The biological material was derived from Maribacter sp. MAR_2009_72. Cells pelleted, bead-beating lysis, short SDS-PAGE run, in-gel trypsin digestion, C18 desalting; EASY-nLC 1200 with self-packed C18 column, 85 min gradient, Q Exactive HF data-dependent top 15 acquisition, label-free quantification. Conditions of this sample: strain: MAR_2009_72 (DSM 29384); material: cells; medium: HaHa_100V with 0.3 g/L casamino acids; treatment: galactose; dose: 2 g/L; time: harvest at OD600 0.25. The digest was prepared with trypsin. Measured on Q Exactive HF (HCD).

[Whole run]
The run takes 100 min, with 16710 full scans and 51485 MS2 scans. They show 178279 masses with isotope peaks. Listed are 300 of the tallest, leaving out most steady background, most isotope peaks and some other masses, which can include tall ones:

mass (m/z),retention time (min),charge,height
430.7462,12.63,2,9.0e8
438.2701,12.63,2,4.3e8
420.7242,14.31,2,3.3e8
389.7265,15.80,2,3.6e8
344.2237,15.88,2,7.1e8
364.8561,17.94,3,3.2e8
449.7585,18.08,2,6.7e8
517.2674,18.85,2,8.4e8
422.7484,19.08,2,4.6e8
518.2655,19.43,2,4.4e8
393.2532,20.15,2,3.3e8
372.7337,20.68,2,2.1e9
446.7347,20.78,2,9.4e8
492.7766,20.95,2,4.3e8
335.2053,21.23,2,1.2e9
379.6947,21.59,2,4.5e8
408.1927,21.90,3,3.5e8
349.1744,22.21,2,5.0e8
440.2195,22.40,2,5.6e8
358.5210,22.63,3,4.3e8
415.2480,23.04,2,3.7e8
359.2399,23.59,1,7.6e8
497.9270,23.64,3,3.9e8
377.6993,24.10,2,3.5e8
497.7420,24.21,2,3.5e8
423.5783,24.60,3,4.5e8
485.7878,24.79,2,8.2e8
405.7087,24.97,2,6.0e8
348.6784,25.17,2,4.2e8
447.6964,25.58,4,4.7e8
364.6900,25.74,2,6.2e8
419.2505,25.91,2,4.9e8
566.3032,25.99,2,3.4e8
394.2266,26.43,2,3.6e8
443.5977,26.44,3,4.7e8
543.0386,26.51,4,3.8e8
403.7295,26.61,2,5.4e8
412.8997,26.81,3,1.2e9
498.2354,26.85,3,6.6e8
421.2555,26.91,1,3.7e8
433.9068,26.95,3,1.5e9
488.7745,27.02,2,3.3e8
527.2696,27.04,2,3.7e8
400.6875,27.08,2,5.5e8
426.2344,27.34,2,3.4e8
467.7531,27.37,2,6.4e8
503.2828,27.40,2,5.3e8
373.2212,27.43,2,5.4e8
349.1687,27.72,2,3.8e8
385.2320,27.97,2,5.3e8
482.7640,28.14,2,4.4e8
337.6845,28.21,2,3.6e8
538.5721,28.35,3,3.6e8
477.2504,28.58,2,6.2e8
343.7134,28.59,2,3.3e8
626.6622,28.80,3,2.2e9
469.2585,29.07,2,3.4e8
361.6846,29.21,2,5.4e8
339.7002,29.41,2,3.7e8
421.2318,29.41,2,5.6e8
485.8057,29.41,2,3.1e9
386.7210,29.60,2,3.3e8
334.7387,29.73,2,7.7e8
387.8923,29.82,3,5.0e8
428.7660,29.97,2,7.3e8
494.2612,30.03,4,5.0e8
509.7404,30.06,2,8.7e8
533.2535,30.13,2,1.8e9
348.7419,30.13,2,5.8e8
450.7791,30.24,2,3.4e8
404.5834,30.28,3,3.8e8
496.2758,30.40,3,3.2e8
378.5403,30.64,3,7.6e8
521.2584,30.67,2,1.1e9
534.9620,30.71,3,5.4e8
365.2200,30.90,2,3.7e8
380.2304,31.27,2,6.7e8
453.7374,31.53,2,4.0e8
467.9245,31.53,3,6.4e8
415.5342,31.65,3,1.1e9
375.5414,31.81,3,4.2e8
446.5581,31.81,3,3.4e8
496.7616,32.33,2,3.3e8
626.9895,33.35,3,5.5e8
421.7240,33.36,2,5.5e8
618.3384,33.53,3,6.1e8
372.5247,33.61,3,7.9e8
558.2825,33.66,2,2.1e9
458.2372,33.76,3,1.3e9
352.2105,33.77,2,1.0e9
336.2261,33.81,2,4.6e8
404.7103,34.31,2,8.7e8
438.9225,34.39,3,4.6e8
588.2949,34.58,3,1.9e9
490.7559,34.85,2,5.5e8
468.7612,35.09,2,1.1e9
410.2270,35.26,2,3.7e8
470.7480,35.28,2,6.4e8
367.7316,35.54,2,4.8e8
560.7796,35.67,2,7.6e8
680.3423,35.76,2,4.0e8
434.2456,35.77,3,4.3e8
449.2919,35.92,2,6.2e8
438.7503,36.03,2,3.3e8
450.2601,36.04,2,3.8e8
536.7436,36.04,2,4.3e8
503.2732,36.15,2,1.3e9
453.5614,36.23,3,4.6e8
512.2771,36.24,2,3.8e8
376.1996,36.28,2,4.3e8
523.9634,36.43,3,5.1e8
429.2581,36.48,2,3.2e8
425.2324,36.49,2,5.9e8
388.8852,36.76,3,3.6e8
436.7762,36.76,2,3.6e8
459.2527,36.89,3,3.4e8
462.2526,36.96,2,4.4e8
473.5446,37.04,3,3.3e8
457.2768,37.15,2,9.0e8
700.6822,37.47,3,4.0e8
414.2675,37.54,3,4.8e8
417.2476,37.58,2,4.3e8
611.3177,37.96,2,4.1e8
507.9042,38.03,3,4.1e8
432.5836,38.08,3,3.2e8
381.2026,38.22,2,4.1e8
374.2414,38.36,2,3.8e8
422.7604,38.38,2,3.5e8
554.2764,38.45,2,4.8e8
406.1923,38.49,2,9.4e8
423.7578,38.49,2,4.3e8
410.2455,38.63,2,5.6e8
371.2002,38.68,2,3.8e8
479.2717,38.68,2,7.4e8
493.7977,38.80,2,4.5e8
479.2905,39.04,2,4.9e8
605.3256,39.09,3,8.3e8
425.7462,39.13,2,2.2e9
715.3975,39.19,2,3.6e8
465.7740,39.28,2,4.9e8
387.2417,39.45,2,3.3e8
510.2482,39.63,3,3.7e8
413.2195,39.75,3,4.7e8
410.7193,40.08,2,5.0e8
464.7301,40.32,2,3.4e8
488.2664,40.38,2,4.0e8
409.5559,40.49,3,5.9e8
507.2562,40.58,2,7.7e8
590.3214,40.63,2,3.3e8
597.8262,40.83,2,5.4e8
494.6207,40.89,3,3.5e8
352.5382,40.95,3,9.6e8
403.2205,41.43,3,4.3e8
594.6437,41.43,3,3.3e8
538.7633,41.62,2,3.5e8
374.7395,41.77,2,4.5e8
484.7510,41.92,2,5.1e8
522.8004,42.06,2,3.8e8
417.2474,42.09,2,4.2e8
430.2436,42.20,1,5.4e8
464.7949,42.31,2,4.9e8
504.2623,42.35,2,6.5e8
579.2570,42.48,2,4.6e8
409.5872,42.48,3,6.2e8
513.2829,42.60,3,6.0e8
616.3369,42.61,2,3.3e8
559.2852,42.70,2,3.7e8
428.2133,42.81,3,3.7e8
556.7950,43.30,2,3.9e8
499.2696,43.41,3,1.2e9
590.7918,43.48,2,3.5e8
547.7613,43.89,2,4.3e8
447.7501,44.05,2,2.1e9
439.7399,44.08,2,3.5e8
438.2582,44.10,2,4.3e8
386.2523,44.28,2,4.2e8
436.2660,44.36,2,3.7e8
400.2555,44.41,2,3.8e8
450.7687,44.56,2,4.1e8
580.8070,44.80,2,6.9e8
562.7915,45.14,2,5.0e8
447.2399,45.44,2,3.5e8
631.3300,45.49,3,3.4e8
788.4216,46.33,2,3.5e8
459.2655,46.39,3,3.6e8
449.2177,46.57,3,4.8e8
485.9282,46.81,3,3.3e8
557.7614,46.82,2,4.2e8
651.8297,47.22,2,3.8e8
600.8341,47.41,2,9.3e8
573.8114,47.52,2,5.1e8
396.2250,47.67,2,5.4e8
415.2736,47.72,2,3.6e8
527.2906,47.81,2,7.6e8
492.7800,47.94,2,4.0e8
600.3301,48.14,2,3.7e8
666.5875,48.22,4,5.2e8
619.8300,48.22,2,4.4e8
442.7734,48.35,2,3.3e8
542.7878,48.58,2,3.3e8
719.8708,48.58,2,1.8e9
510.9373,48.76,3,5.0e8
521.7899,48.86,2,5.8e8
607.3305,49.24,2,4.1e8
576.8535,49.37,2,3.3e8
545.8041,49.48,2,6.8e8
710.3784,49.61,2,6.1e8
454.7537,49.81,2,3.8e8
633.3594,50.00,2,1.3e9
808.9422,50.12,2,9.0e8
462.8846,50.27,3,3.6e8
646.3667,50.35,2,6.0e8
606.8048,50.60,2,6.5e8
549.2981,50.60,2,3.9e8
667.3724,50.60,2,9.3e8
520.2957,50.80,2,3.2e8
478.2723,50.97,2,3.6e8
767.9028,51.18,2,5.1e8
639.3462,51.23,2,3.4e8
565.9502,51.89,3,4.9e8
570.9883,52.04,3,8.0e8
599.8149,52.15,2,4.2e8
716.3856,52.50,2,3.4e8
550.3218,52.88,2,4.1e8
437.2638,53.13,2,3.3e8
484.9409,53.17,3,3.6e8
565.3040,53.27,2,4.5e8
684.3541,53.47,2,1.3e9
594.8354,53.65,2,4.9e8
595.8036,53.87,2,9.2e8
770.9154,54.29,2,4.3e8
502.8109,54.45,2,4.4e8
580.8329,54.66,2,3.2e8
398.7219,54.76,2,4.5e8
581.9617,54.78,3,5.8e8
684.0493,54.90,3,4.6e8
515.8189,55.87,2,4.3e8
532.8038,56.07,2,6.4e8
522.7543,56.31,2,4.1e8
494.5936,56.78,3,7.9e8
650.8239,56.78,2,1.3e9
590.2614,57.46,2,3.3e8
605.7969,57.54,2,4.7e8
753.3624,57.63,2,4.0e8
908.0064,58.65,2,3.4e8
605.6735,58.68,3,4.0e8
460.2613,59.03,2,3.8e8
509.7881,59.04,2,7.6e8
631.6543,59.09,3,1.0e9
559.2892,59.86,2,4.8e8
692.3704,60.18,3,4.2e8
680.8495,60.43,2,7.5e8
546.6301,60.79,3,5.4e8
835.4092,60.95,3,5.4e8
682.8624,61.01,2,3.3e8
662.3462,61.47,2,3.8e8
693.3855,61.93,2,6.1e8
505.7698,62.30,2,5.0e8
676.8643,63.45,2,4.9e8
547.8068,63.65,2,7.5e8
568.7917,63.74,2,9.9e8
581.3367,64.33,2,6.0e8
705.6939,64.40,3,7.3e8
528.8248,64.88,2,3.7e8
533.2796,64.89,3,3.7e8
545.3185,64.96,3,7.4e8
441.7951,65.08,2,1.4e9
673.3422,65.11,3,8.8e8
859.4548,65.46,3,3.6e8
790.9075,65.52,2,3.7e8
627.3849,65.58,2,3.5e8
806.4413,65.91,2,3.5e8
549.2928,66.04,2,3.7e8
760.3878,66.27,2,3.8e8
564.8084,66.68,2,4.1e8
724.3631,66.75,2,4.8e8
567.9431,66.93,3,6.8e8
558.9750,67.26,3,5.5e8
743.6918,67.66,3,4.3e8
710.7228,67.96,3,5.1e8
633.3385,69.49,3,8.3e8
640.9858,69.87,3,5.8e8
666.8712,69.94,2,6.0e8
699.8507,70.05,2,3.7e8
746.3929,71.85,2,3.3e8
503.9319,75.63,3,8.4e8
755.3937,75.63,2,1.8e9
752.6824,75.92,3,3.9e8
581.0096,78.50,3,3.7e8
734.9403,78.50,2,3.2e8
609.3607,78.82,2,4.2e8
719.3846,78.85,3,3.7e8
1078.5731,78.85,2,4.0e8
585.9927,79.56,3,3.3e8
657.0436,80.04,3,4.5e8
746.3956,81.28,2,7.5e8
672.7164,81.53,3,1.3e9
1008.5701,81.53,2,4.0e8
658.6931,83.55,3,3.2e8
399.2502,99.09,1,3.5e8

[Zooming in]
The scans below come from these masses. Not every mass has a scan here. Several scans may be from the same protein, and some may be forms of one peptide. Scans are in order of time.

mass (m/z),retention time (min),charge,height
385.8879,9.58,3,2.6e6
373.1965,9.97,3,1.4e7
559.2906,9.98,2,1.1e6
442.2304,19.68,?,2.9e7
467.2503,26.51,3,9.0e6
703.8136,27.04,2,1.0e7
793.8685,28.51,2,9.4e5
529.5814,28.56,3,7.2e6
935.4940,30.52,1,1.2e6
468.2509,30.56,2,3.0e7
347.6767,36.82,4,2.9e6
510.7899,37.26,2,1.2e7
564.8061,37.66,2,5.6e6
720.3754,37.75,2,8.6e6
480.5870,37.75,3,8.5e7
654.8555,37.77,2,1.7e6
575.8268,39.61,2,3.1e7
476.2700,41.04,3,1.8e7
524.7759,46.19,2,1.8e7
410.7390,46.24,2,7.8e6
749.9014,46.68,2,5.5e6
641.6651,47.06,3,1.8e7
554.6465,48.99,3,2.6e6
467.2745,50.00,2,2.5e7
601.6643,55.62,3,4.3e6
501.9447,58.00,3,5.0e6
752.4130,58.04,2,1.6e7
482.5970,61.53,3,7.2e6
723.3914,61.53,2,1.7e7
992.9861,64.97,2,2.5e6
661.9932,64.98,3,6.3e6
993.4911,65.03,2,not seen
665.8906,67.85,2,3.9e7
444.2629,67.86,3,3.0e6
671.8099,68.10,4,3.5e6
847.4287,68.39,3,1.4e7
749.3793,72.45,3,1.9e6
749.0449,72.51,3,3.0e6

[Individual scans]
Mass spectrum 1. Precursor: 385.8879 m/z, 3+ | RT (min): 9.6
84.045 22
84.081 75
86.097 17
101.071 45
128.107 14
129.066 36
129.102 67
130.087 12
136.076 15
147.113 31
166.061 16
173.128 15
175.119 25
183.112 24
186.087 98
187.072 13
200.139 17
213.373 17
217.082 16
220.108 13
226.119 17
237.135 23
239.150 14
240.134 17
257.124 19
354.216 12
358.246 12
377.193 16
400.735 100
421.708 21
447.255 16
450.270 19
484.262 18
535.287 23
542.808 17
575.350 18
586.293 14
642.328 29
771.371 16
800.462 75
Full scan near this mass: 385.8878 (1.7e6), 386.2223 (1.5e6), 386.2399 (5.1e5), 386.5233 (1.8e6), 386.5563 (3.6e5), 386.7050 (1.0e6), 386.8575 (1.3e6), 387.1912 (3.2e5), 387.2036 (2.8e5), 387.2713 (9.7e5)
Assignment: AGQVPQKVNSK
Estimated confidence: 99%
Fragment ions: 147.11 y1, 447.26 y4, 575.35 y5, 800.46 y7, 400.74 y7^2, 450.27 y8^2, 542.81 y10^2, 129.07 b2, 257.12 b3, 129.10 y1-H2O, 130.09 y1-NH3, 101.07 a2, 354.22 internal-PQK, 84.05 Q-NH3 immonium, 84.08 K-NH3 immonium

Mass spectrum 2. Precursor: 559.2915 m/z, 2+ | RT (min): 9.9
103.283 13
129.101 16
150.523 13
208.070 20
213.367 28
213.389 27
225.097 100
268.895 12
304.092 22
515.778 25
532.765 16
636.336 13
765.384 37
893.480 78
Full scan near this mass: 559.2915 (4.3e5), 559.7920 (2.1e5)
Assignment: SHKENLAYR
Estimated confidence: 99%
Fragment ions: 636.34 y5, 765.38 y6, 893.48 y7, 515.78 y8^2, 225.10 b2

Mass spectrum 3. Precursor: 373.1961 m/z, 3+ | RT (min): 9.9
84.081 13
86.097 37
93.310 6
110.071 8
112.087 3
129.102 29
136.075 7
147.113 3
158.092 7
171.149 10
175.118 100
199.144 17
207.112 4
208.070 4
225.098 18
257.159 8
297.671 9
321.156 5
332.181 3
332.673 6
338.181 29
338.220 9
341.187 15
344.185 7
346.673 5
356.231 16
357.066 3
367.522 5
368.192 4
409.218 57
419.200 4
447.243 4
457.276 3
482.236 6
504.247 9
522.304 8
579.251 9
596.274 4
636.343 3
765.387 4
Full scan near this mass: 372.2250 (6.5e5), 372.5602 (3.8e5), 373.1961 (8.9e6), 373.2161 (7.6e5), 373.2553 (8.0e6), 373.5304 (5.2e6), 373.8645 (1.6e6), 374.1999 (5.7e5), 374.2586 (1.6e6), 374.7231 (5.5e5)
The same neutral mass as scan 2, in a different charge state and at about the same time. The peaks in common include that scan's b2, y5 and y6.
Assignment: SHKENLAYR
Estimated confidence: 99%
Fragment ions: 175.12 y1, 338.18 y2, 409.22 y3, 522.30 y4, 636.34 y5, 765.39 y6, 447.24 y7^2, 344.19 y8^3, 225.10 b2, 482.24 b4, 596.27 b5, 158.09 y1-NH3, 321.16 y2-NH3, 579.25 b5-NH3, 346.67 b6-NH3^2, 367.52 precursor-NH3^3, 84.08 K-NH3 immonium, 86.10 L/I immonium, 110.07 H immonium, 112.09 R-NH3 immonium, 136.08 Y immonium

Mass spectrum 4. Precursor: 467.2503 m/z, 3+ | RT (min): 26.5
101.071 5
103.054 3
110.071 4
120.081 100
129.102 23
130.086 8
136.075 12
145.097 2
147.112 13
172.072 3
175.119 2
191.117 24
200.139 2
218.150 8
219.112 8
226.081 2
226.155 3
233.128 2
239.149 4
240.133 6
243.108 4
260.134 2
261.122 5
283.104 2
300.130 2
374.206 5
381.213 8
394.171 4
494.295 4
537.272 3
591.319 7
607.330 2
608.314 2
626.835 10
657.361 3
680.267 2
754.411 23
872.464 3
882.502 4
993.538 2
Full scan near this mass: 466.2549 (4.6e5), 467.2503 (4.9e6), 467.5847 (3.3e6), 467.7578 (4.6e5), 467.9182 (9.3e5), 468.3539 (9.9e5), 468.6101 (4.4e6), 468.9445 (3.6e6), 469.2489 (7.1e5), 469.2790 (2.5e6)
Assignment: FAGNQKPYIYAK
Estimated confidence: 99%
Fragment ions: 147.11 y1, 218.15 y2, 381.21 y3, 494.30 y4, 657.36 y5, 754.41 y6, 882.50 y7, 591.32 y10^2, 626.84 y11^2, 219.11 b2, 129.10 y1-H2O, 130.09 y1-NH3, 200.14 y2-H2O, 993.54 y8-NH3, 191.12 a2, 172.07 internal-GN, 226.16 internal-KP, 233.13 internal-PY-CO, 243.11 internal-NQ, 261.12 internal-PY, 300.13 internal-GNQ, 374.21 internal-PYI, 537.27 internal-PYIY, 101.07 Q immonium, 120.08 F immonium, 136.08 Y immonium

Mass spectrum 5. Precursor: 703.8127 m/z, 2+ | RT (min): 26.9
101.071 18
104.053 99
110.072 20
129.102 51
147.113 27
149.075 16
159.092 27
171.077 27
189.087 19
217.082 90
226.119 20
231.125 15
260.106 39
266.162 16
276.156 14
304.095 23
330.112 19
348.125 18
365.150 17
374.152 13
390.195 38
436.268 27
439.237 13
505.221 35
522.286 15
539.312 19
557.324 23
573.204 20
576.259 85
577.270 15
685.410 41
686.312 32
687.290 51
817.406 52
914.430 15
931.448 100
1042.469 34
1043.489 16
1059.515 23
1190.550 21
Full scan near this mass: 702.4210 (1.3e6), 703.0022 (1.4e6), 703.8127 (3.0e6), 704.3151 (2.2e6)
Assignment: no confident match

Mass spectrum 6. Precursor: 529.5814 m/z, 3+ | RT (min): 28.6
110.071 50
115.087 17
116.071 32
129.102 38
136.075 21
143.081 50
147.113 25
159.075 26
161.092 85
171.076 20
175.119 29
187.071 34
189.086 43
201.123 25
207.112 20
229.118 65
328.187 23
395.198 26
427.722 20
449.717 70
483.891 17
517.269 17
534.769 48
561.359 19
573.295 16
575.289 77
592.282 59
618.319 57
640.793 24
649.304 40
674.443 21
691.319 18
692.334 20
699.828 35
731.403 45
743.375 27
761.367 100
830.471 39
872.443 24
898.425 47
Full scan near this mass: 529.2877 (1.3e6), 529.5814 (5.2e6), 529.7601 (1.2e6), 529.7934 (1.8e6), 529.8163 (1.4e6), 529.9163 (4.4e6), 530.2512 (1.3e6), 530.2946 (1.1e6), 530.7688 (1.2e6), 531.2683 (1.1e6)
Assignment: TSTNN(deam)GIHWSNAQR
Estimated confidence: 98%
Fragment ions: 175.12 y1, 575.29 y5, 761.37 y6, 898.43 y7, 449.72 y7^2, 534.77 y9^2, 592.28 y10^2, 649.30 y11^2, 699.83 y12^2, 189.09 b2, 640.79 y11-NH3^2, 691.32 y12-NH3^2, 171.08 b2-H2O, 161.09 a2, 110.07 H immonium

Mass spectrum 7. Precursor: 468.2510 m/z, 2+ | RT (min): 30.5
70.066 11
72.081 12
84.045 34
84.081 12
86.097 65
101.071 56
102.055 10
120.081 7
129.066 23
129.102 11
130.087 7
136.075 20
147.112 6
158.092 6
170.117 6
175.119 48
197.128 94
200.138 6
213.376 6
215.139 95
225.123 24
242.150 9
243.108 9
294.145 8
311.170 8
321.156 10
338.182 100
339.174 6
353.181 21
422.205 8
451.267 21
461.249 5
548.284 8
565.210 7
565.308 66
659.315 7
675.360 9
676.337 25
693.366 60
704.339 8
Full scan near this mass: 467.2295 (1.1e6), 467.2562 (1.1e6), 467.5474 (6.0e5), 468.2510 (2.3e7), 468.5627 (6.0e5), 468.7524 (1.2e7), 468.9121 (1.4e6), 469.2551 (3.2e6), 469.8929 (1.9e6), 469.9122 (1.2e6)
Assignment: EIQNIYR
Estimated confidence: 98%
Fragment ions: 175.12 y1, 338.18 y2, 451.27 y3, 565.31 y4, 693.37 y5, 158.09 y1-NH3, 321.16 y2-NH3, 548.28 y4-NH3, 676.34 y5-NH3, 225.12 b2-H2O, 353.18 b3-H2O, 102.06 a1, 215.14 a2, 242.15 internal-IQ, 243.11 internal-QN, 84.05 E-H2O immonium, 86.10 L/I immonium, 101.07 Q immonium, 136.08 Y immonium

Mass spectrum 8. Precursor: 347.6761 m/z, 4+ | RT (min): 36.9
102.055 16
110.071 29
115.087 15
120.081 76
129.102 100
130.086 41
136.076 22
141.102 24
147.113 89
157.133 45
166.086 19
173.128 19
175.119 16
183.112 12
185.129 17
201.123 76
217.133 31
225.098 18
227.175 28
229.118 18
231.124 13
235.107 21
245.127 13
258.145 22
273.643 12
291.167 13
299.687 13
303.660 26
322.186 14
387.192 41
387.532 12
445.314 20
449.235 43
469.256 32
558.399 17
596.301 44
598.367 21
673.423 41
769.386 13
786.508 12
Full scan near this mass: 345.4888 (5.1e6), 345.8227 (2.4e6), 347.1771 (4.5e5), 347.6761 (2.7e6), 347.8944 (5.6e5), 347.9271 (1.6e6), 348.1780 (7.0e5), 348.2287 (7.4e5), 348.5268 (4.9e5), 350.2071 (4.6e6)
Assignment: DLDFKHNLEEK
Estimated confidence: 90%
Fragment ions: 147.11 y1, 769.39 y6, 449.24 y7^2, 387.19 y9^3, 229.12 b2, 129.10 y1-H2O, 130.09 y1-NH3, 258.15 y2-H2O, 201.12 a2, 102.06 E immonium, 110.07 H immonium, 120.08 F immonium

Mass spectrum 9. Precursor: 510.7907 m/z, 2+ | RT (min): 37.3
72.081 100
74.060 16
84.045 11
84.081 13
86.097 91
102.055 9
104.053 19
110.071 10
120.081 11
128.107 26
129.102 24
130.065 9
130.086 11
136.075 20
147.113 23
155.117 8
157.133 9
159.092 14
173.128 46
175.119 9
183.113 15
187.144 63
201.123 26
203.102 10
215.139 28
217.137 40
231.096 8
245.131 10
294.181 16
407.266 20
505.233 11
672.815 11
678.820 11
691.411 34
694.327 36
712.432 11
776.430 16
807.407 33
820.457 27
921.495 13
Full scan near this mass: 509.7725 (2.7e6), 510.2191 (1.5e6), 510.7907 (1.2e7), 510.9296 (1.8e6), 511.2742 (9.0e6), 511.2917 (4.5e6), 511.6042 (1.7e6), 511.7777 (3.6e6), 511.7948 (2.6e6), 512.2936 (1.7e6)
Assignment: VTEGQVLFK
Estimated confidence: 99%
Fragment ions: 147.11 y1, 294.18 y2, 407.27 y3, 691.41 y6, 820.46 y7, 921.50 y8, 201.12 b2, 129.10 y1-H2O, 130.09 y1-NH3, 183.11 b2-H2O, 173.13 a2, 203.10 internal-TE-CO, 231.10 internal-TE, 72.08 V immonium, 74.06 T immonium, 84.05 E-H2O immonium, 84.08 K-NH3 immonium, 86.10 L/I immonium, 102.06 E immonium, 120.08 F immonium

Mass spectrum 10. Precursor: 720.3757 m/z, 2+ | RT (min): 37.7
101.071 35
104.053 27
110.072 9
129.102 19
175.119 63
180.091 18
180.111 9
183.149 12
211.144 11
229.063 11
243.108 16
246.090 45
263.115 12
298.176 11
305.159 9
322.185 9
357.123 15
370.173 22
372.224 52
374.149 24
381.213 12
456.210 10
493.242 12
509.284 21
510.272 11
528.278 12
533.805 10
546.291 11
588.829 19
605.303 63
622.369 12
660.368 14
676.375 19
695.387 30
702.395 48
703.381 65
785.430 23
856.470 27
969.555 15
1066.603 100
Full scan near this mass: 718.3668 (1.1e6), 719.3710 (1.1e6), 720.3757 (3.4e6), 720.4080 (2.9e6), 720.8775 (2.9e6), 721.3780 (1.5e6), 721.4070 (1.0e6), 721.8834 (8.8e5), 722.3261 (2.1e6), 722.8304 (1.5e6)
Assignment: MNQPLAYIHPGAK
Estimated confidence: 99%
Fragment ions: 372.22 y4, 509.28 y5, 622.37 y6, 785.43 y7, 856.47 y8, 969.56 y9, 1066.60 y10, 533.81 y10^2, 246.09 b2, 374.15 b3, 129.10 y1-H2O, 229.06 b2-NH3, 357.12 b3-NH3, 183.15 internal-PL-CO, 211.14 internal-PL, 243.11 internal-NQ, 695.39 internal-PLAYIH, 101.07 Q immonium, 104.05 M immonium, 110.07 H immonium

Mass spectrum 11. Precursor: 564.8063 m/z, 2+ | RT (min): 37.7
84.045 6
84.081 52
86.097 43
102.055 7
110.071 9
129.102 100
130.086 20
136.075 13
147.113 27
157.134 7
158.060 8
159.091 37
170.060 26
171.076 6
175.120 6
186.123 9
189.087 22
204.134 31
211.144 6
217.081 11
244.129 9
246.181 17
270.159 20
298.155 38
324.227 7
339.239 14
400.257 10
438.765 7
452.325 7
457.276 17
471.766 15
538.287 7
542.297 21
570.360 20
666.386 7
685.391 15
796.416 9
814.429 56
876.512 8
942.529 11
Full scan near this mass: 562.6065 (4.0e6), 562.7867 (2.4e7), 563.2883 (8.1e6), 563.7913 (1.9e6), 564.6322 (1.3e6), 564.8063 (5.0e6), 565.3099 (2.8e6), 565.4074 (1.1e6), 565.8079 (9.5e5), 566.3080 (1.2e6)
Assignment: WKEDLGPVGK
Estimated confidence: 99%
Fragment ions: 147.11 y1, 204.13 y2, 400.26 y4, 457.28 y5, 570.36 y6, 685.39 y7, 814.43 y8, 942.53 y9, 471.77 y9^2, 129.10 y1-H2O, 130.09 y1-NH3, 186.12 y2-H2O, 796.42 y8-H2O, 298.16 b2-NH3, 84.05 E-H2O immonium, 84.08 K-NH3 immonium, 86.10 L/I immonium, 102.06 E immonium, 159.09 W immonium

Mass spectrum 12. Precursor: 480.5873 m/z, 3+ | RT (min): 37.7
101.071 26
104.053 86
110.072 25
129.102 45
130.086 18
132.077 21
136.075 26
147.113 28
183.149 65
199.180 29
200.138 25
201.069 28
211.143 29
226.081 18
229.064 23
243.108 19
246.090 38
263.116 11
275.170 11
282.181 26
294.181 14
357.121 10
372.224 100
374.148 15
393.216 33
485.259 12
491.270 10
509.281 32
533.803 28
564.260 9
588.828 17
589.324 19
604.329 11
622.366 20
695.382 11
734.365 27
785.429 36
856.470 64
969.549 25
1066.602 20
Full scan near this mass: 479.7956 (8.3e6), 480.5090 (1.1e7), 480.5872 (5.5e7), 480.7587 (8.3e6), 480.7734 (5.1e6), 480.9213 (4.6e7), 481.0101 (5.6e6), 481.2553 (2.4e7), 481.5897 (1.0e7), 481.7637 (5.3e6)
The same neutral mass as scan 10, at another charge and at about the same time. Recurring here: that scan's y4, y5, y6, y7, y8, y9, y10 and y10^2.
Assignment: MNQPLAYIHPGAK
Estimated confidence: 99%
Fragment ions: 147.11 y1, 275.17 y3, 372.22 y4, 509.28 y5, 622.37 y6, 785.43 y7, 393.22 y7^2, 856.47 y8, 969.55 y9, 1066.60 y10, 533.80 y10^2, 246.09 b2, 374.15 b3, 129.10 y1-H2O, 130.09 y1-NH3, 200.14 y2-H2O, 589.32 y11-NH3^2, 229.06 b2-NH3, 357.12 b3-NH3, 183.15 internal-PL-CO, 211.14 internal-PL, 243.11 internal-NQ, 282.18 internal-PLA, 695.38 internal-PLAYIH, 101.07 Q immonium, 104.05 M immonium, 110.07 H immonium, 136.08 Y immonium

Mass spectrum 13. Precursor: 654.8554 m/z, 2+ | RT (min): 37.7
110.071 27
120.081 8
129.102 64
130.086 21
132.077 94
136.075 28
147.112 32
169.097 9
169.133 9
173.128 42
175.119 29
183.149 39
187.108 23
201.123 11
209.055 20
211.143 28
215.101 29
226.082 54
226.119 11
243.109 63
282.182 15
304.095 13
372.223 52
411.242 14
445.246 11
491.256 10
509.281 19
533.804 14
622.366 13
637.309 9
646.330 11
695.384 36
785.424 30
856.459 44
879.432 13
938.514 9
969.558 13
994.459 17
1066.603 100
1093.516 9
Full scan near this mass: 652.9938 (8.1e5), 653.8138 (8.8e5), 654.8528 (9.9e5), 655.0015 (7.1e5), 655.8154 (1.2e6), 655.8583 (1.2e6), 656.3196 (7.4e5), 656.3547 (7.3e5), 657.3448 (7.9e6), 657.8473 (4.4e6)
Relative to scan 10, this peptide measures about 131.04 Da lighter. The peaks in common include that scan's y4, y5, y6, y7, y8, y9, y10 and y10^2. Shifted by that mass: that scan's b3 to 243.11 (b2 here).
Assignment: NQPLAYIHPGAK
Estimated confidence: 99%
Fragment ions: 147.11 y1, 372.22 y4, 509.28 y5, 622.37 y6, 785.42 y7, 856.46 y8, 969.56 y9, 1066.60 y10, 533.80 y10^2, 243.11 b2, 129.10 y1-H2O, 130.09 y1-NH3, 201.12 y2-NH3, 226.08 b2-NH3, 183.15 internal-PL-CO, 211.14 internal-PL, 226.12 internal-QP, 282.18 internal-PLA, 445.25 internal-PLAY, 695.38 internal-PLAYIH, 110.07 H immonium, 136.08 Y immonium

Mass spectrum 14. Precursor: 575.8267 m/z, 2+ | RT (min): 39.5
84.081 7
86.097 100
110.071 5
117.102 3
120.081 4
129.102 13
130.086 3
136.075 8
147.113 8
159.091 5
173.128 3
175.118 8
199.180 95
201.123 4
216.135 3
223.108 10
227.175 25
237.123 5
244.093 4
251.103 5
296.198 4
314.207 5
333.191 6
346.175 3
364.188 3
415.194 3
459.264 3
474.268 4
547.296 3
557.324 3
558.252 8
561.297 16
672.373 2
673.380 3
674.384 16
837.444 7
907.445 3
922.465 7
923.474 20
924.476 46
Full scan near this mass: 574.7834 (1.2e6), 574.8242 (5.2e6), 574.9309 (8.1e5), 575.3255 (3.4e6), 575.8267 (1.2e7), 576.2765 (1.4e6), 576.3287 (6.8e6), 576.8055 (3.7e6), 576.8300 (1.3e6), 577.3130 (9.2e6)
Assignment: LISYLSNNVK
Estimated confidence: 99%
Fragment ions: 147.11 y1, 474.27 y4, 561.30 y5, 674.38 y6, 837.44 y7, 924.48 y8, 227.18 b2, 314.21 b3, 129.10 y1-H2O, 130.09 y1-NH3, 907.45 y8-NH3, 296.20 b3-H2O, 459.26 b4-H2O, 199.18 a2, 173.13 internal-IS-CO, 201.12 internal-IS, 223.11 internal-SY-CO, 251.10 internal-SY, 346.18 internal-ISY-H2O, 364.19 internal-ISY, 415.19 internal-SNNV, 84.08 K-NH3 immonium, 86.10 L/I immonium, 136.08 Y immonium

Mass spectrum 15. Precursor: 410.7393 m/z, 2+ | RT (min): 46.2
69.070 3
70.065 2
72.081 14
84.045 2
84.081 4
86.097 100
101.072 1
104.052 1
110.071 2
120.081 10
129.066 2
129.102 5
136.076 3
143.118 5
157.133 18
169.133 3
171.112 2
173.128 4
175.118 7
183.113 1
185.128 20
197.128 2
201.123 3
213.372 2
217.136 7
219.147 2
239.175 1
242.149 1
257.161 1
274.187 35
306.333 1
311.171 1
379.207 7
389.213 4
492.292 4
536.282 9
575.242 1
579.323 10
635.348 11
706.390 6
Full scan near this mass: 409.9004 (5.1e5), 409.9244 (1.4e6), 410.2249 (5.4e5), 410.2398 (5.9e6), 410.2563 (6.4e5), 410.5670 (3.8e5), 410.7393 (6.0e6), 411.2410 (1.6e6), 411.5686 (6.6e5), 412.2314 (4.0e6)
Assignment: IAVFDVR isolated at M+1
Estimated confidence: 99%
Fragment ions: 175.12 y1, 274.19 y2, 389.21 y3, 536.28 y4, 635.35 y5, 706.39 y6, 185.13 b2, 257.16 y2-NH3, 157.13 a2, 143.12 internal-AV-CO, 171.11 internal-AV, 72.08 V immonium, 86.10 L/I immonium, 120.08 F immonium

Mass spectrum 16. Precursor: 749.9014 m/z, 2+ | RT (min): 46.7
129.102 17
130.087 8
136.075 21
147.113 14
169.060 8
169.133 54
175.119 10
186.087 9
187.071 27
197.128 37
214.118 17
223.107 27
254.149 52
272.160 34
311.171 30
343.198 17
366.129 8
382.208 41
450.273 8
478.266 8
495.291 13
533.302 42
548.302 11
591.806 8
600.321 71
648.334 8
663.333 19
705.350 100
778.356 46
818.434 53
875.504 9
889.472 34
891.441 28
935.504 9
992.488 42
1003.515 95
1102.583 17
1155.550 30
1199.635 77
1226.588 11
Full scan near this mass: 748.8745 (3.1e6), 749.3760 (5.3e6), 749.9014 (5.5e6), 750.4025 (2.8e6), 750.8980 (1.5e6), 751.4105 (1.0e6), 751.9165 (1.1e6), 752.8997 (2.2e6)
Assignment: EGIPVNAIGDGTVTR
Estimated confidence: 90%
Fragment ions: 175.12 y1, 533.30 y5, 648.33 y6, 705.35 y7, 818.43 y8, 889.47 y9, 1003.52 y10, 1102.58 y11, 1199.64 y12, 600.32 y12^2, 187.07 b2, 591.81 y12-NH3^2, 169.06 b2-H2O, 478.27 b5-H2O, 272.16 a3, 169.13 internal-PV-CO, 186.09 internal-NA, 197.13 internal-PV, 214.12 internal-VN, 311.17 internal-PVN, 382.21 internal-PVNA, 495.29 internal-PVNAI

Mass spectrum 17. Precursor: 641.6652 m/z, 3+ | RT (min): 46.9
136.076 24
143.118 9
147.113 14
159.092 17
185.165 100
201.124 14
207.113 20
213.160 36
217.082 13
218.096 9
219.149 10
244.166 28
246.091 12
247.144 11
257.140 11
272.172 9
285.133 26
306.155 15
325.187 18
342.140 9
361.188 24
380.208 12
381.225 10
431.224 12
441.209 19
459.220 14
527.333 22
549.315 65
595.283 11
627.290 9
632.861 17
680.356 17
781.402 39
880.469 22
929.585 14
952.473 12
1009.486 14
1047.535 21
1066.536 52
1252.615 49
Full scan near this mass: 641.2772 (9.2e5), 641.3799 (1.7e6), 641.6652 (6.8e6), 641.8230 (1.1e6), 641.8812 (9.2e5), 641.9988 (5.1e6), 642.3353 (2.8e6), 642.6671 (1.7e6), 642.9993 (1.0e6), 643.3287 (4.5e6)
Assignment: IVTGGSGVWGEVTMPAHPK
Estimated confidence: 99%
Fragment ions: 147.11 y1, 244.17 y2, 381.23 y3, 549.32 y5, 680.36 y6, 781.40 y7, 880.47 y8, 1066.54 y10, 1252.62 y11, 213.16 b2, 185.17 a2, 201.12 internal-VT, 306.16 internal-PAH, 159.09 W immonium

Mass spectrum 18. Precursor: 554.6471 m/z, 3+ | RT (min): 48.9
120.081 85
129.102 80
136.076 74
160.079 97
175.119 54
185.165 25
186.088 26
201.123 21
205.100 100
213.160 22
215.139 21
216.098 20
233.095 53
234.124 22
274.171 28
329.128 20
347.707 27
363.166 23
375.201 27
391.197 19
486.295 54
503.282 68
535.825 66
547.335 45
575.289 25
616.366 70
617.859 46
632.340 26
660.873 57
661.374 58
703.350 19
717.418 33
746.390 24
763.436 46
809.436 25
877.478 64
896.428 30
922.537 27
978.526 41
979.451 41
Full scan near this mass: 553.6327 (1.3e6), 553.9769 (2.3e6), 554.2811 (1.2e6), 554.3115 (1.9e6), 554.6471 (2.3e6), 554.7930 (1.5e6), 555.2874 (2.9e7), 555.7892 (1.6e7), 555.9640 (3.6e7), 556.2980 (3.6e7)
Assignment: EPLSYVGINSVGLRR isolated at M+2
Estimated confidence: 90%
Fragment ions: 175.12 y1, 486.30 y9^2, 535.83 y10^2, 660.87 y12^2, 717.42 y13^2, 136.08 Y immonium, 661.37 y12^2 iso1

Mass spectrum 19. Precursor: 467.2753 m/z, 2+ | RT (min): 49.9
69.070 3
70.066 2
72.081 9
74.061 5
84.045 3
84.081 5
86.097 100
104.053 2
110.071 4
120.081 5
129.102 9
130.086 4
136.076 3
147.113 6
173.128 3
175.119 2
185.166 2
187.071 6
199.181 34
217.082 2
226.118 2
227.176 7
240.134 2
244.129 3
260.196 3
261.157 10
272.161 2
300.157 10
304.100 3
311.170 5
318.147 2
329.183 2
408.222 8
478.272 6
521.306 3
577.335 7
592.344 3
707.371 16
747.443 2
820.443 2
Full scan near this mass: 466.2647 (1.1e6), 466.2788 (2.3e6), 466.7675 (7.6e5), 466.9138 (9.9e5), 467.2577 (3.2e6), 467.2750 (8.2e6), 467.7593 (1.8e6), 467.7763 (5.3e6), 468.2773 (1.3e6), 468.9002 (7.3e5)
Assignment: IIDALFNK
Estimated confidence: 99%
Fragment ions: 147.11 y1, 261.16 y2, 408.22 y3, 521.31 y4, 592.34 y5, 707.37 y6, 820.44 y7, 227.18 b2, 129.10 y1-H2O, 130.09 y1-NH3, 244.13 y2-NH3, 199.18 a2, 187.07 internal-DA, 300.16 internal-IDA, 84.08 K-NH3 immonium, 86.10 L/I immonium, 120.08 F immonium

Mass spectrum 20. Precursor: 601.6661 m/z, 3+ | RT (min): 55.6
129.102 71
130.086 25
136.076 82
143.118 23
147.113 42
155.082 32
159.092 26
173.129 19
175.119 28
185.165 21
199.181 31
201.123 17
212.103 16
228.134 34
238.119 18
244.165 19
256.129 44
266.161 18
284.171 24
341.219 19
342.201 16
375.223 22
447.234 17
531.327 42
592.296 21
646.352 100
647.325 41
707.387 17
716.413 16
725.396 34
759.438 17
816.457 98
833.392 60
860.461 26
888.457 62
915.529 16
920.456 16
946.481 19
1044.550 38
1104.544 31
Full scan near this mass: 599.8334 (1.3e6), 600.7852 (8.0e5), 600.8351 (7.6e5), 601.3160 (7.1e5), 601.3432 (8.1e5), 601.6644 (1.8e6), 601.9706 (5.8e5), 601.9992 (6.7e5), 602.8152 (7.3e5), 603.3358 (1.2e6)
Assignment: AAREPLSYVGIN(deam)SVGLR
Estimated confidence: 90%
Fragment ions: 175.12 y1, 531.33 y5, 646.35 y6, 759.44 y7, 816.46 y8, 915.53 y9, 725.40 b7, 888.46 b8, 1044.55 b10, 707.39 b7-H2O, 860.46 a8, 173.13 internal-LS-CO, 201.12 internal-LS, 136.08 Y immonium

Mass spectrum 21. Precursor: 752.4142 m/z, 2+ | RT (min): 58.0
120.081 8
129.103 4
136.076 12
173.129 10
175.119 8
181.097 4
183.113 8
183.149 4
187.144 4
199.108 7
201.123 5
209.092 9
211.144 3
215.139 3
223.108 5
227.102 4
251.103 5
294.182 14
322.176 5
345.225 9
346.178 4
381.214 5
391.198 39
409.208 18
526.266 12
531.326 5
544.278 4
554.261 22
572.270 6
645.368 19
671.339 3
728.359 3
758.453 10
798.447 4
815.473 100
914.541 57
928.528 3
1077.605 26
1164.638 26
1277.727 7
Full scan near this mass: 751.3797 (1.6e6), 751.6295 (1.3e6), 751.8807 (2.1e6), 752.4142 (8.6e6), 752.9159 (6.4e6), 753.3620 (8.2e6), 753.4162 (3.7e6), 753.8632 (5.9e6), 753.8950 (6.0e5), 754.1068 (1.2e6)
Assignment: EPLSYVGINSVGLR
Estimated confidence: 99%
Fragment ions: 175.12 y1, 345.23 y3, 531.33 y5, 645.37 y6, 758.45 y7, 815.47 y8, 914.54 y9, 1077.61 y10, 1164.64 y11, 1277.73 y12, 227.10 b2, 798.45 y8-NH3, 209.09 b2-H2O, 322.18 b3-H2O, 409.21 b4-H2O, 572.27 b5-H2O, 671.34 b6-H2O, 728.36 b7-H2O, 199.11 a2, 173.13 internal-LS-CO, 183.11 internal-LS-H2O, 183.15 internal-PL-CO, 201.12 internal-LS, 211.14 internal-PL, 223.11 internal-SY-CO, 251.10 internal-SY, 136.08 Y immonium

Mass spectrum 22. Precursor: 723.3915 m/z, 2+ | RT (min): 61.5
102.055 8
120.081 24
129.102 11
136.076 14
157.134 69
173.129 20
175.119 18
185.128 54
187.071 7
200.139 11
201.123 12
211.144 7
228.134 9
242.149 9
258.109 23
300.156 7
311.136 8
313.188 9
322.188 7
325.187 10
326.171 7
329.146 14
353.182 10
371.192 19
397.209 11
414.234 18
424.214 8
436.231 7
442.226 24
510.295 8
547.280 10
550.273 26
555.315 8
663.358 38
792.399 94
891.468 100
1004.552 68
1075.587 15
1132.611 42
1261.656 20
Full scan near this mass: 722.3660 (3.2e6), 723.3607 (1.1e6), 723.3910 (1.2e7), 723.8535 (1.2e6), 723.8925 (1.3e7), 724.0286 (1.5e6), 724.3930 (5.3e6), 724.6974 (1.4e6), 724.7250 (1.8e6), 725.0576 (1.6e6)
Assignment: ALEGALVEINNFR
Estimated confidence: 99%
Fragment ions: 175.12 y1, 322.19 y2, 436.23 y3, 550.27 y4, 663.36 y5, 792.40 y6, 891.47 y7, 1004.55 y8, 1075.59 y9, 1132.61 y10, 1261.66 y11, 185.13 b2, 371.19 b4, 442.23 b5, 555.32 b6, 353.18 b4-H2O, 424.21 b5-H2O, 157.13 a2, 414.23 a5, 187.07 internal-EG, 200.14 internal-IN-CO, 228.13 internal-IN, 242.15 internal-GAL, 258.11 internal-EGA, 300.16 internal-LEG, 102.06 E immonium, 120.08 F immonium

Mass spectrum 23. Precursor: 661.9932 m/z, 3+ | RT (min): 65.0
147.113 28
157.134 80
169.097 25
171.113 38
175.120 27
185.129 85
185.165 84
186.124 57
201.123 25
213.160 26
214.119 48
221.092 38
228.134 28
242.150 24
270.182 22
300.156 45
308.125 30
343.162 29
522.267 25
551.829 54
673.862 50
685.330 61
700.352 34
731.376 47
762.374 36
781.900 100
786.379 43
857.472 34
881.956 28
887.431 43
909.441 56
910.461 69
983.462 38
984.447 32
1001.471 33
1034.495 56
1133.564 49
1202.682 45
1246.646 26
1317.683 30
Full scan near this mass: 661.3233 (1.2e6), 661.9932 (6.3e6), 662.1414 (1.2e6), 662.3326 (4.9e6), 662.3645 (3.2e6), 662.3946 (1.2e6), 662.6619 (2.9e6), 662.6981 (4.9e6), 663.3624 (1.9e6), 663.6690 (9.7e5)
Assignment: ALVNVEEDINTTYNNFK
Estimated confidence: 90%
Fragment ions: 147.11 y1, 522.27 y4, 685.33 y5, 786.38 y6, 887.43 y7, 1001.47 y8, 185.13 b2, 983.46 y8-H2O, 984.45 y8-NH3, 157.13 a2, 343.16 internal-NVE

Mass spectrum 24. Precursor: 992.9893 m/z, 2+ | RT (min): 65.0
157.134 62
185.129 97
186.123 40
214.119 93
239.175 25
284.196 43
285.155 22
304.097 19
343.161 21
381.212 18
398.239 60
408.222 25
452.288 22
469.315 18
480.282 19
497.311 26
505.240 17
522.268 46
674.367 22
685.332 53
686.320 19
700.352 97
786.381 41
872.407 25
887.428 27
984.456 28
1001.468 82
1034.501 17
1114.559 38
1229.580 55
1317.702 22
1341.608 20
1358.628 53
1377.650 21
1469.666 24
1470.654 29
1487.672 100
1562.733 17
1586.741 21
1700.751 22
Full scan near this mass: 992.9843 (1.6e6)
Assignment: ALVNVEEDINTTYNNFK isolated at M+1
Estimated confidence: 99%
Fragment ions: 408.22 y3, 522.27 y4, 685.33 y5, 786.38 y6, 887.43 y7, 1001.47 y8, 1114.56 y9, 1229.58 y10, 1358.63 y11, 1487.67 y12, 1586.74 y13, 1700.75 y14, 185.13 b2, 284.20 b3, 398.24 b4, 497.31 b5, 505.24 y4-NH3, 984.46 y8-NH3, 1341.61 y11-NH3, 1469.67 y12-H2O, 1470.65 y12-NH3, 381.21 b4-NH3, 480.28 b5-NH3, 157.13 a2, 469.32 a5, 186.12 internal-VN-CO, 214.12 internal-VN, 343.16 internal-NVE

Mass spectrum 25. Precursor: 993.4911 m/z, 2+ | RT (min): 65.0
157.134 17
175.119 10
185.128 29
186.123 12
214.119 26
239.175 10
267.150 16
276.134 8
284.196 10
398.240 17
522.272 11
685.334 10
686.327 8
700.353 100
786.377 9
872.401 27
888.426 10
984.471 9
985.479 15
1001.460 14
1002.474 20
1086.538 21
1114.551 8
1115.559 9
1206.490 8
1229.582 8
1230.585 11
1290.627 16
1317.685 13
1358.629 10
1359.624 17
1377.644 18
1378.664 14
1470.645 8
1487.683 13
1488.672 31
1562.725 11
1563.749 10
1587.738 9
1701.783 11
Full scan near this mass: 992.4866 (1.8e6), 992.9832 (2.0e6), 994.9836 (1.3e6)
Assignment: ALVNVEEDINTTYNNFK isolated at M+2
Estimated confidence: 99%
Fragment ions: 522.27 y4, 685.33 y5, 786.38 y6, 1001.46 y8, 1114.55 y9, 1229.58 y10, 1358.63 y11, 1487.68 y12, 185.13 b2, 284.20 b3, 398.24 b4, 1470.65 y12-NH3, 157.13 a2, 1115.56 y9 iso1, 1230.59 y10 iso1, 1359.62 y11 iso1

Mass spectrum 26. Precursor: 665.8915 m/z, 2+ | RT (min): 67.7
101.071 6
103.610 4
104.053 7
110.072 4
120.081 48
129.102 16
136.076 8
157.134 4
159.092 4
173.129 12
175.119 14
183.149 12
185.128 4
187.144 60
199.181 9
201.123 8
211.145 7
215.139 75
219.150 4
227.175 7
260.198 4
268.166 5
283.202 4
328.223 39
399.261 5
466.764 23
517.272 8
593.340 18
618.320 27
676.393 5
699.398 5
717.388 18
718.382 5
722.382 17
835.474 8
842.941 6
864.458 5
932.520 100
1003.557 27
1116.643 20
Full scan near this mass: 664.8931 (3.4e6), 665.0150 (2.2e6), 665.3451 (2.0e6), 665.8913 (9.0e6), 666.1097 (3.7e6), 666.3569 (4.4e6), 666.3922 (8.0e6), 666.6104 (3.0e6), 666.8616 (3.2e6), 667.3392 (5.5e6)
Assignment: TILAPIEGITFR
Estimated confidence: 99%
Fragment ions: 175.12 y1, 593.34 y5, 722.38 y6, 835.47 y7, 932.52 y8, 466.76 y8^2, 1003.56 y9, 1116.64 y10, 215.14 b2, 328.22 b3, 399.26 b4, 187.14 a2, 157.13 internal-LA-CO, 183.15 internal-PI-CO, 185.13 internal-LA, 199.18 internal-IL-CO, 211.15 internal-PI, 227.18 internal-IL, 120.08 F immonium
Likely co-fragmented peptide: SLTDKIGDKVQLVGDDLFVTNVER [z=4] - 201.12 b2, 517.27 y4, 618.32 y5, 717.39 y6, 864.46 y7

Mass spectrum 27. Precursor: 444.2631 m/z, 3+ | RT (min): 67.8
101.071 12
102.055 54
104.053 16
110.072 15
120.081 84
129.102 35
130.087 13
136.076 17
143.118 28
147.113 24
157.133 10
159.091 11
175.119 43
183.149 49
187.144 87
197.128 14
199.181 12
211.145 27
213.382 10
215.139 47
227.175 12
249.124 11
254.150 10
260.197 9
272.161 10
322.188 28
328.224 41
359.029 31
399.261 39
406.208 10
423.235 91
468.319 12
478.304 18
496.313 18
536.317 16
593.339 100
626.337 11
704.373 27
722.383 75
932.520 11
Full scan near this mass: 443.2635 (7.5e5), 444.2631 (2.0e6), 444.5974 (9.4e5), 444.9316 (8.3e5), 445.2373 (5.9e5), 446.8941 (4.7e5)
Same neutral mass as scan 26, at another charge and at about the same time. Shared peaks include scan 26's b2, b3, b4, y1, y5, y6 and y8.
Assignment: TILAPIEGITFR
Estimated confidence: 99%
Fragment ions: 175.12 y1, 322.19 y2, 423.24 y3, 536.32 y4, 593.34 y5, 722.38 y6, 932.52 y8, 215.14 b2, 328.22 b3, 399.26 b4, 496.31 b5, 406.21 y3-NH3, 704.37 y6-H2O, 197.13 b2-H2O, 478.30 b5-H2O, 187.14 a2, 468.32 a5, 183.15 internal-PI-CO, 199.18 internal-IL-CO, 211.15 internal-PI, 227.18 internal-IL, 249.12 internal-TF, 254.15 internal-GIT-H2O, 272.16 internal-GIT, 102.06 E immonium, 120.08 F immonium

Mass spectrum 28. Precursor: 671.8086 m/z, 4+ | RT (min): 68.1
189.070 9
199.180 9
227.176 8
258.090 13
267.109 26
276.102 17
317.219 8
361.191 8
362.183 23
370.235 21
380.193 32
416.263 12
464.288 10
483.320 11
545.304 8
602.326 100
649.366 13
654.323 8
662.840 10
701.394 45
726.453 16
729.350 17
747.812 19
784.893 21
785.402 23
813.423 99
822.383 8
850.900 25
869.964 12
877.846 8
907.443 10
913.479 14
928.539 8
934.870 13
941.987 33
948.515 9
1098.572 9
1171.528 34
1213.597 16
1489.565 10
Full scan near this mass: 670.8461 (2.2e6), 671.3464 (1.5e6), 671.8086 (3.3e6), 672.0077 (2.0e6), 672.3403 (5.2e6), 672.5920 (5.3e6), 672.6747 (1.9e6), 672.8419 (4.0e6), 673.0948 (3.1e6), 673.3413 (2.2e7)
Assignment: HEIPMPDYHEMNMENLVGELQR isolated at M+2
Estimated confidence: 85%
Fragment ions: 416.26 y3, 545.30 y4, 602.33 y5, 701.39 y6, 267.11 b2, 380.19 b3, 747.81 b12^2, 877.85 b14^2, 934.87 b15^2, 362.18 b3-H2O

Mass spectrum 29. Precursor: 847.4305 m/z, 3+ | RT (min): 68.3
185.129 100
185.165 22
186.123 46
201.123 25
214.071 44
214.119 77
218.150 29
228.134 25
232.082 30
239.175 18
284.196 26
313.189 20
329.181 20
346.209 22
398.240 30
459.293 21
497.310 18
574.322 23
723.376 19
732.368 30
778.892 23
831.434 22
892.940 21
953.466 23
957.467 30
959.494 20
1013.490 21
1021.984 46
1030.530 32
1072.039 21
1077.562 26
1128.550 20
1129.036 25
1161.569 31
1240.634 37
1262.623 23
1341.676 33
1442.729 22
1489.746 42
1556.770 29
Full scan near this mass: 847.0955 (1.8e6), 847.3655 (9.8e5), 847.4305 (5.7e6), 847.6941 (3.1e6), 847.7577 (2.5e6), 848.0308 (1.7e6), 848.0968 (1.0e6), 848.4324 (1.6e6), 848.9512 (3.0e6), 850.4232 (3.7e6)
Assignment: ALVNVEEDINTTYNNFKDIQAK isolated at M+1
Estimated confidence: 99%
Fragment ions: 218.15 y2, 346.21 y3, 459.29 y4, 574.32 y5, 1077.56 y9, 1240.63 y10, 1341.68 y11, 1442.73 y12, 1556.77 y13, 778.89 y13^2, 892.94 y15^2, 957.47 y16^2, 1021.98 y17^2, 1128.55 y19^2, 185.13 b2, 284.20 b3, 398.24 b4, 497.31 b5, 1161.57 b20^2, 201.12 y2-NH3, 329.18 y3-NH3, 186.12 internal-VN-CO, 214.12 internal-VN, 228.13 internal-IN, 313.19 internal-VNV

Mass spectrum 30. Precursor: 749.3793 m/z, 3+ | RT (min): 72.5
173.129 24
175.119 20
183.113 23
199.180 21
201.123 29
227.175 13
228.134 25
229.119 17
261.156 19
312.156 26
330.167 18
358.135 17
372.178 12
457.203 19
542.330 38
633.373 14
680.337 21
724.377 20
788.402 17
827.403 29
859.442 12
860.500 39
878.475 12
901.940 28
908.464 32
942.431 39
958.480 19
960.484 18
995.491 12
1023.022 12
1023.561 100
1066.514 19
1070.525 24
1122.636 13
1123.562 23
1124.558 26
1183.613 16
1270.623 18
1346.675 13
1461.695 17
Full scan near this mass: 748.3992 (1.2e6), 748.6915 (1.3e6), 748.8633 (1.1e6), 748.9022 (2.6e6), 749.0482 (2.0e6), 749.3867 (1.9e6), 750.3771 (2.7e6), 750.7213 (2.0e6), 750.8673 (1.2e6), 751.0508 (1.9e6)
Assignment: LSEINNLDYLKDFGFTAER isolated at M+1
Estimated confidence: 99%
Fragment ions: 175.12 y1, 680.34 y6, 827.40 y7, 942.43 y8, 1070.53 y9, 1183.61 y10, 1346.68 y11, 1461.70 y12, 901.94 y15^2, 958.48 y16^2, 1066.51 y18^2, 201.12 b2, 330.17 b3, 183.11 b2-H2O, 173.13 a2, 228.13 internal-IN, 229.12 internal-LD, 457.20 internal-NNLD

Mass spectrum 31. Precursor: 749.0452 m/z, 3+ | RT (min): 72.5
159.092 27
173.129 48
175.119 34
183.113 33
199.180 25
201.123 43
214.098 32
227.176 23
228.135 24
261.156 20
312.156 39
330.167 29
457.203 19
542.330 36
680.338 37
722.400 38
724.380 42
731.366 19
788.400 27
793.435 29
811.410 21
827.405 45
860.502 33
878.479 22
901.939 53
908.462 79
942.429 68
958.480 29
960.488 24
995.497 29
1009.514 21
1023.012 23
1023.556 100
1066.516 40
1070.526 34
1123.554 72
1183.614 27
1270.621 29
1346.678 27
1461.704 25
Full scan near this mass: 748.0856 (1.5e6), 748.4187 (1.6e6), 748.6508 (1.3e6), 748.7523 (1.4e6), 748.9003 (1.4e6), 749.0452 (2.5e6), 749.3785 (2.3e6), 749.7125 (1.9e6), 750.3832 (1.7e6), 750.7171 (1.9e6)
Assignment: LSEINNLDYLKDFGFTAER
Estimated confidence: 99%
Fragment ions: 175.12 y1, 680.34 y6, 827.41 y7, 942.43 y8, 1070.53 y9, 1183.61 y10, 1346.68 y11, 1461.70 y12, 901.94 y15^2, 958.48 y16^2, 1023.01 y17^2, 1066.52 y18^2, 201.12 b2, 330.17 b3, 183.11 b2-H2O, 173.13 a2, 228.14 internal-IN, 457.20 internal-NNLD

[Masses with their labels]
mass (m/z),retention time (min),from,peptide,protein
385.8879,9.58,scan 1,AGQVPQKVNSK,DUF349 domain-containing protein (A0ABY0UJT7)
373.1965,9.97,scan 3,SHKENLAYR,DUF349 domain-containing protein (A0ABY0UJT7)
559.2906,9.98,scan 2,SHKENLAYR,DUF349 domain-containing protein (A0ABY0UJT7)
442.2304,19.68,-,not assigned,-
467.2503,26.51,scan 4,FAGNQKPYIYAK,-
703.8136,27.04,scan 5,not assigned,-
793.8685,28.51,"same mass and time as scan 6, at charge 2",TSTNN(deam)GIHWSNAQR,-
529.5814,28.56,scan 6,TSTNN(deam)GIHWSNAQR,-
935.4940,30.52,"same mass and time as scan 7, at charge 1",EIQNIYR,Acyl-[acyl-carrier-protein]--UDP-N-acetylglucosamine O-acyltransferase (A0A1H4RTD3)
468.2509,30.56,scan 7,EIQNIYR,Acyl-[acyl-carrier-protein]--UDP-N-acetylglucosamine O-acyltransferase (A0A1H4RTD3)
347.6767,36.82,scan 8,DLDFKHNLEEK,DUF349 domain-containing protein (A0ABY0UJT7)
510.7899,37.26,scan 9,VTEGQVLFK,-
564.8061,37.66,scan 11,WKEDLGPVGK,DUF349 domain-containing protein (A0ABY0UJT7)
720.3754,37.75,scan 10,MNQPLAYIHPGAK,Acyl-[acyl-carrier-protein]--UDP-N-acetylglucosamine O-acyltransferase (A0A1H4RTD3)
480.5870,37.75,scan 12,MNQPLAYIHPGAK,Acyl-[acyl-carrier-protein]--UDP-N-acetylglucosamine O-acyltransferase (A0A1H4RTD3)
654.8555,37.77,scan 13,NQPLAYIHPGAK,Acyl-[acyl-carrier-protein]--UDP-N-acetylglucosamine O-acyltransferase (A0A1H4RTD3)
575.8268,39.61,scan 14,LISYLSNNVK,-
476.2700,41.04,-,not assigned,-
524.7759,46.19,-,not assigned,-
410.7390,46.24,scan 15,IAVFDVR isolated at M+1,-
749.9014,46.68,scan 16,EGIPVNAIGDGTVTR,-
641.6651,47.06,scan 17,IVTGGSGVWGEVTMPAHPK,-
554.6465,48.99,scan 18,EPLSYVGINSVGLRR isolated at M+2,Acyl-[acyl-carrier-protein]--UDP-N-acetylglucosamine O-acyltransferase (A0A1H4RTD3)
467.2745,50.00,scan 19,IIDALFNK,a variant or close relative of DUF349 domain-containing protein (A0ABY0UJT7)
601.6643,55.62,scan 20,AAREPLSYVGIN(deam)SVGLR,Acyl-[acyl-carrier-protein]--UDP-N-acetylglucosamine O-acyltransferase (A0A1H4RTD3)
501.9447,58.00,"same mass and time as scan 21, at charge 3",EPLSYVGINSVGLR,Acyl-[acyl-carrier-protein]--UDP-N-acetylglucosamine O-acyltransferase (A0A1H4RTD3)
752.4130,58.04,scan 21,EPLSYVGINSVGLR,Acyl-[acyl-carrier-protein]--UDP-N-acetylglucosamine O-acyltransferase (A0A1H4RTD3)
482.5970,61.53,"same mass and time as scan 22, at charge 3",ALEGALVEINNFR,-
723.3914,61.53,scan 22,ALEGALVEINNFR,-
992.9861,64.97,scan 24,ALVNVEEDINTTYNNFK isolated at M+1,DUF349 domain-containing protein (A0ABY0UJT7)
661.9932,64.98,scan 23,ALVNVEEDINTTYNNFK,DUF349 domain-containing protein (A0ABY0UJT7)
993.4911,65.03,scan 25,ALVNVEEDINTTYNNFK isolated at M+2,DUF349 domain-containing protein (A0ABY0UJT7)
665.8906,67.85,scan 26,TILAPIEGITFR,-
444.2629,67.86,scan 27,TILAPIEGITFR,-
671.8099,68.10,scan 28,HEIPMPDYHEMNMENLVGELQR isolated at M+2,DUF349 domain-containing protein (A0ABY0UJT7)
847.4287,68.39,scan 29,ALVNVEEDINTTYNNFKDIQAK isolated at M+1,DUF349 domain-containing protein (A0ABY0UJT7)
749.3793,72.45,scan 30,LSEINNLDYLKDFGFTAER isolated at M+1,-
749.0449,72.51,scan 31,LSEINNLDYLKDFGFTAER,-

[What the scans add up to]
- Scans 1, 2, 3, 8, 11, 19, 23, 24, 25, 28 and 29: 8 peptides of DUF349 domain-containing protein (SAMN05192545_2064, A0ABY0UJT7, Maribacter dokdonensis) or of its close relatives.
- Scans 7, 10, 12, 13, 18, 20 and 21: 6 peptides of Acyl-[acyl-carrier-protein]--UDP-N-acetylglucosamine O-acyltransferase (SAMN05192540_2958, A0A1H4RTD3, Maribacter dokdonensis). These scans cover residues 1-13, 180-197 and 207-213 of its 261 residues.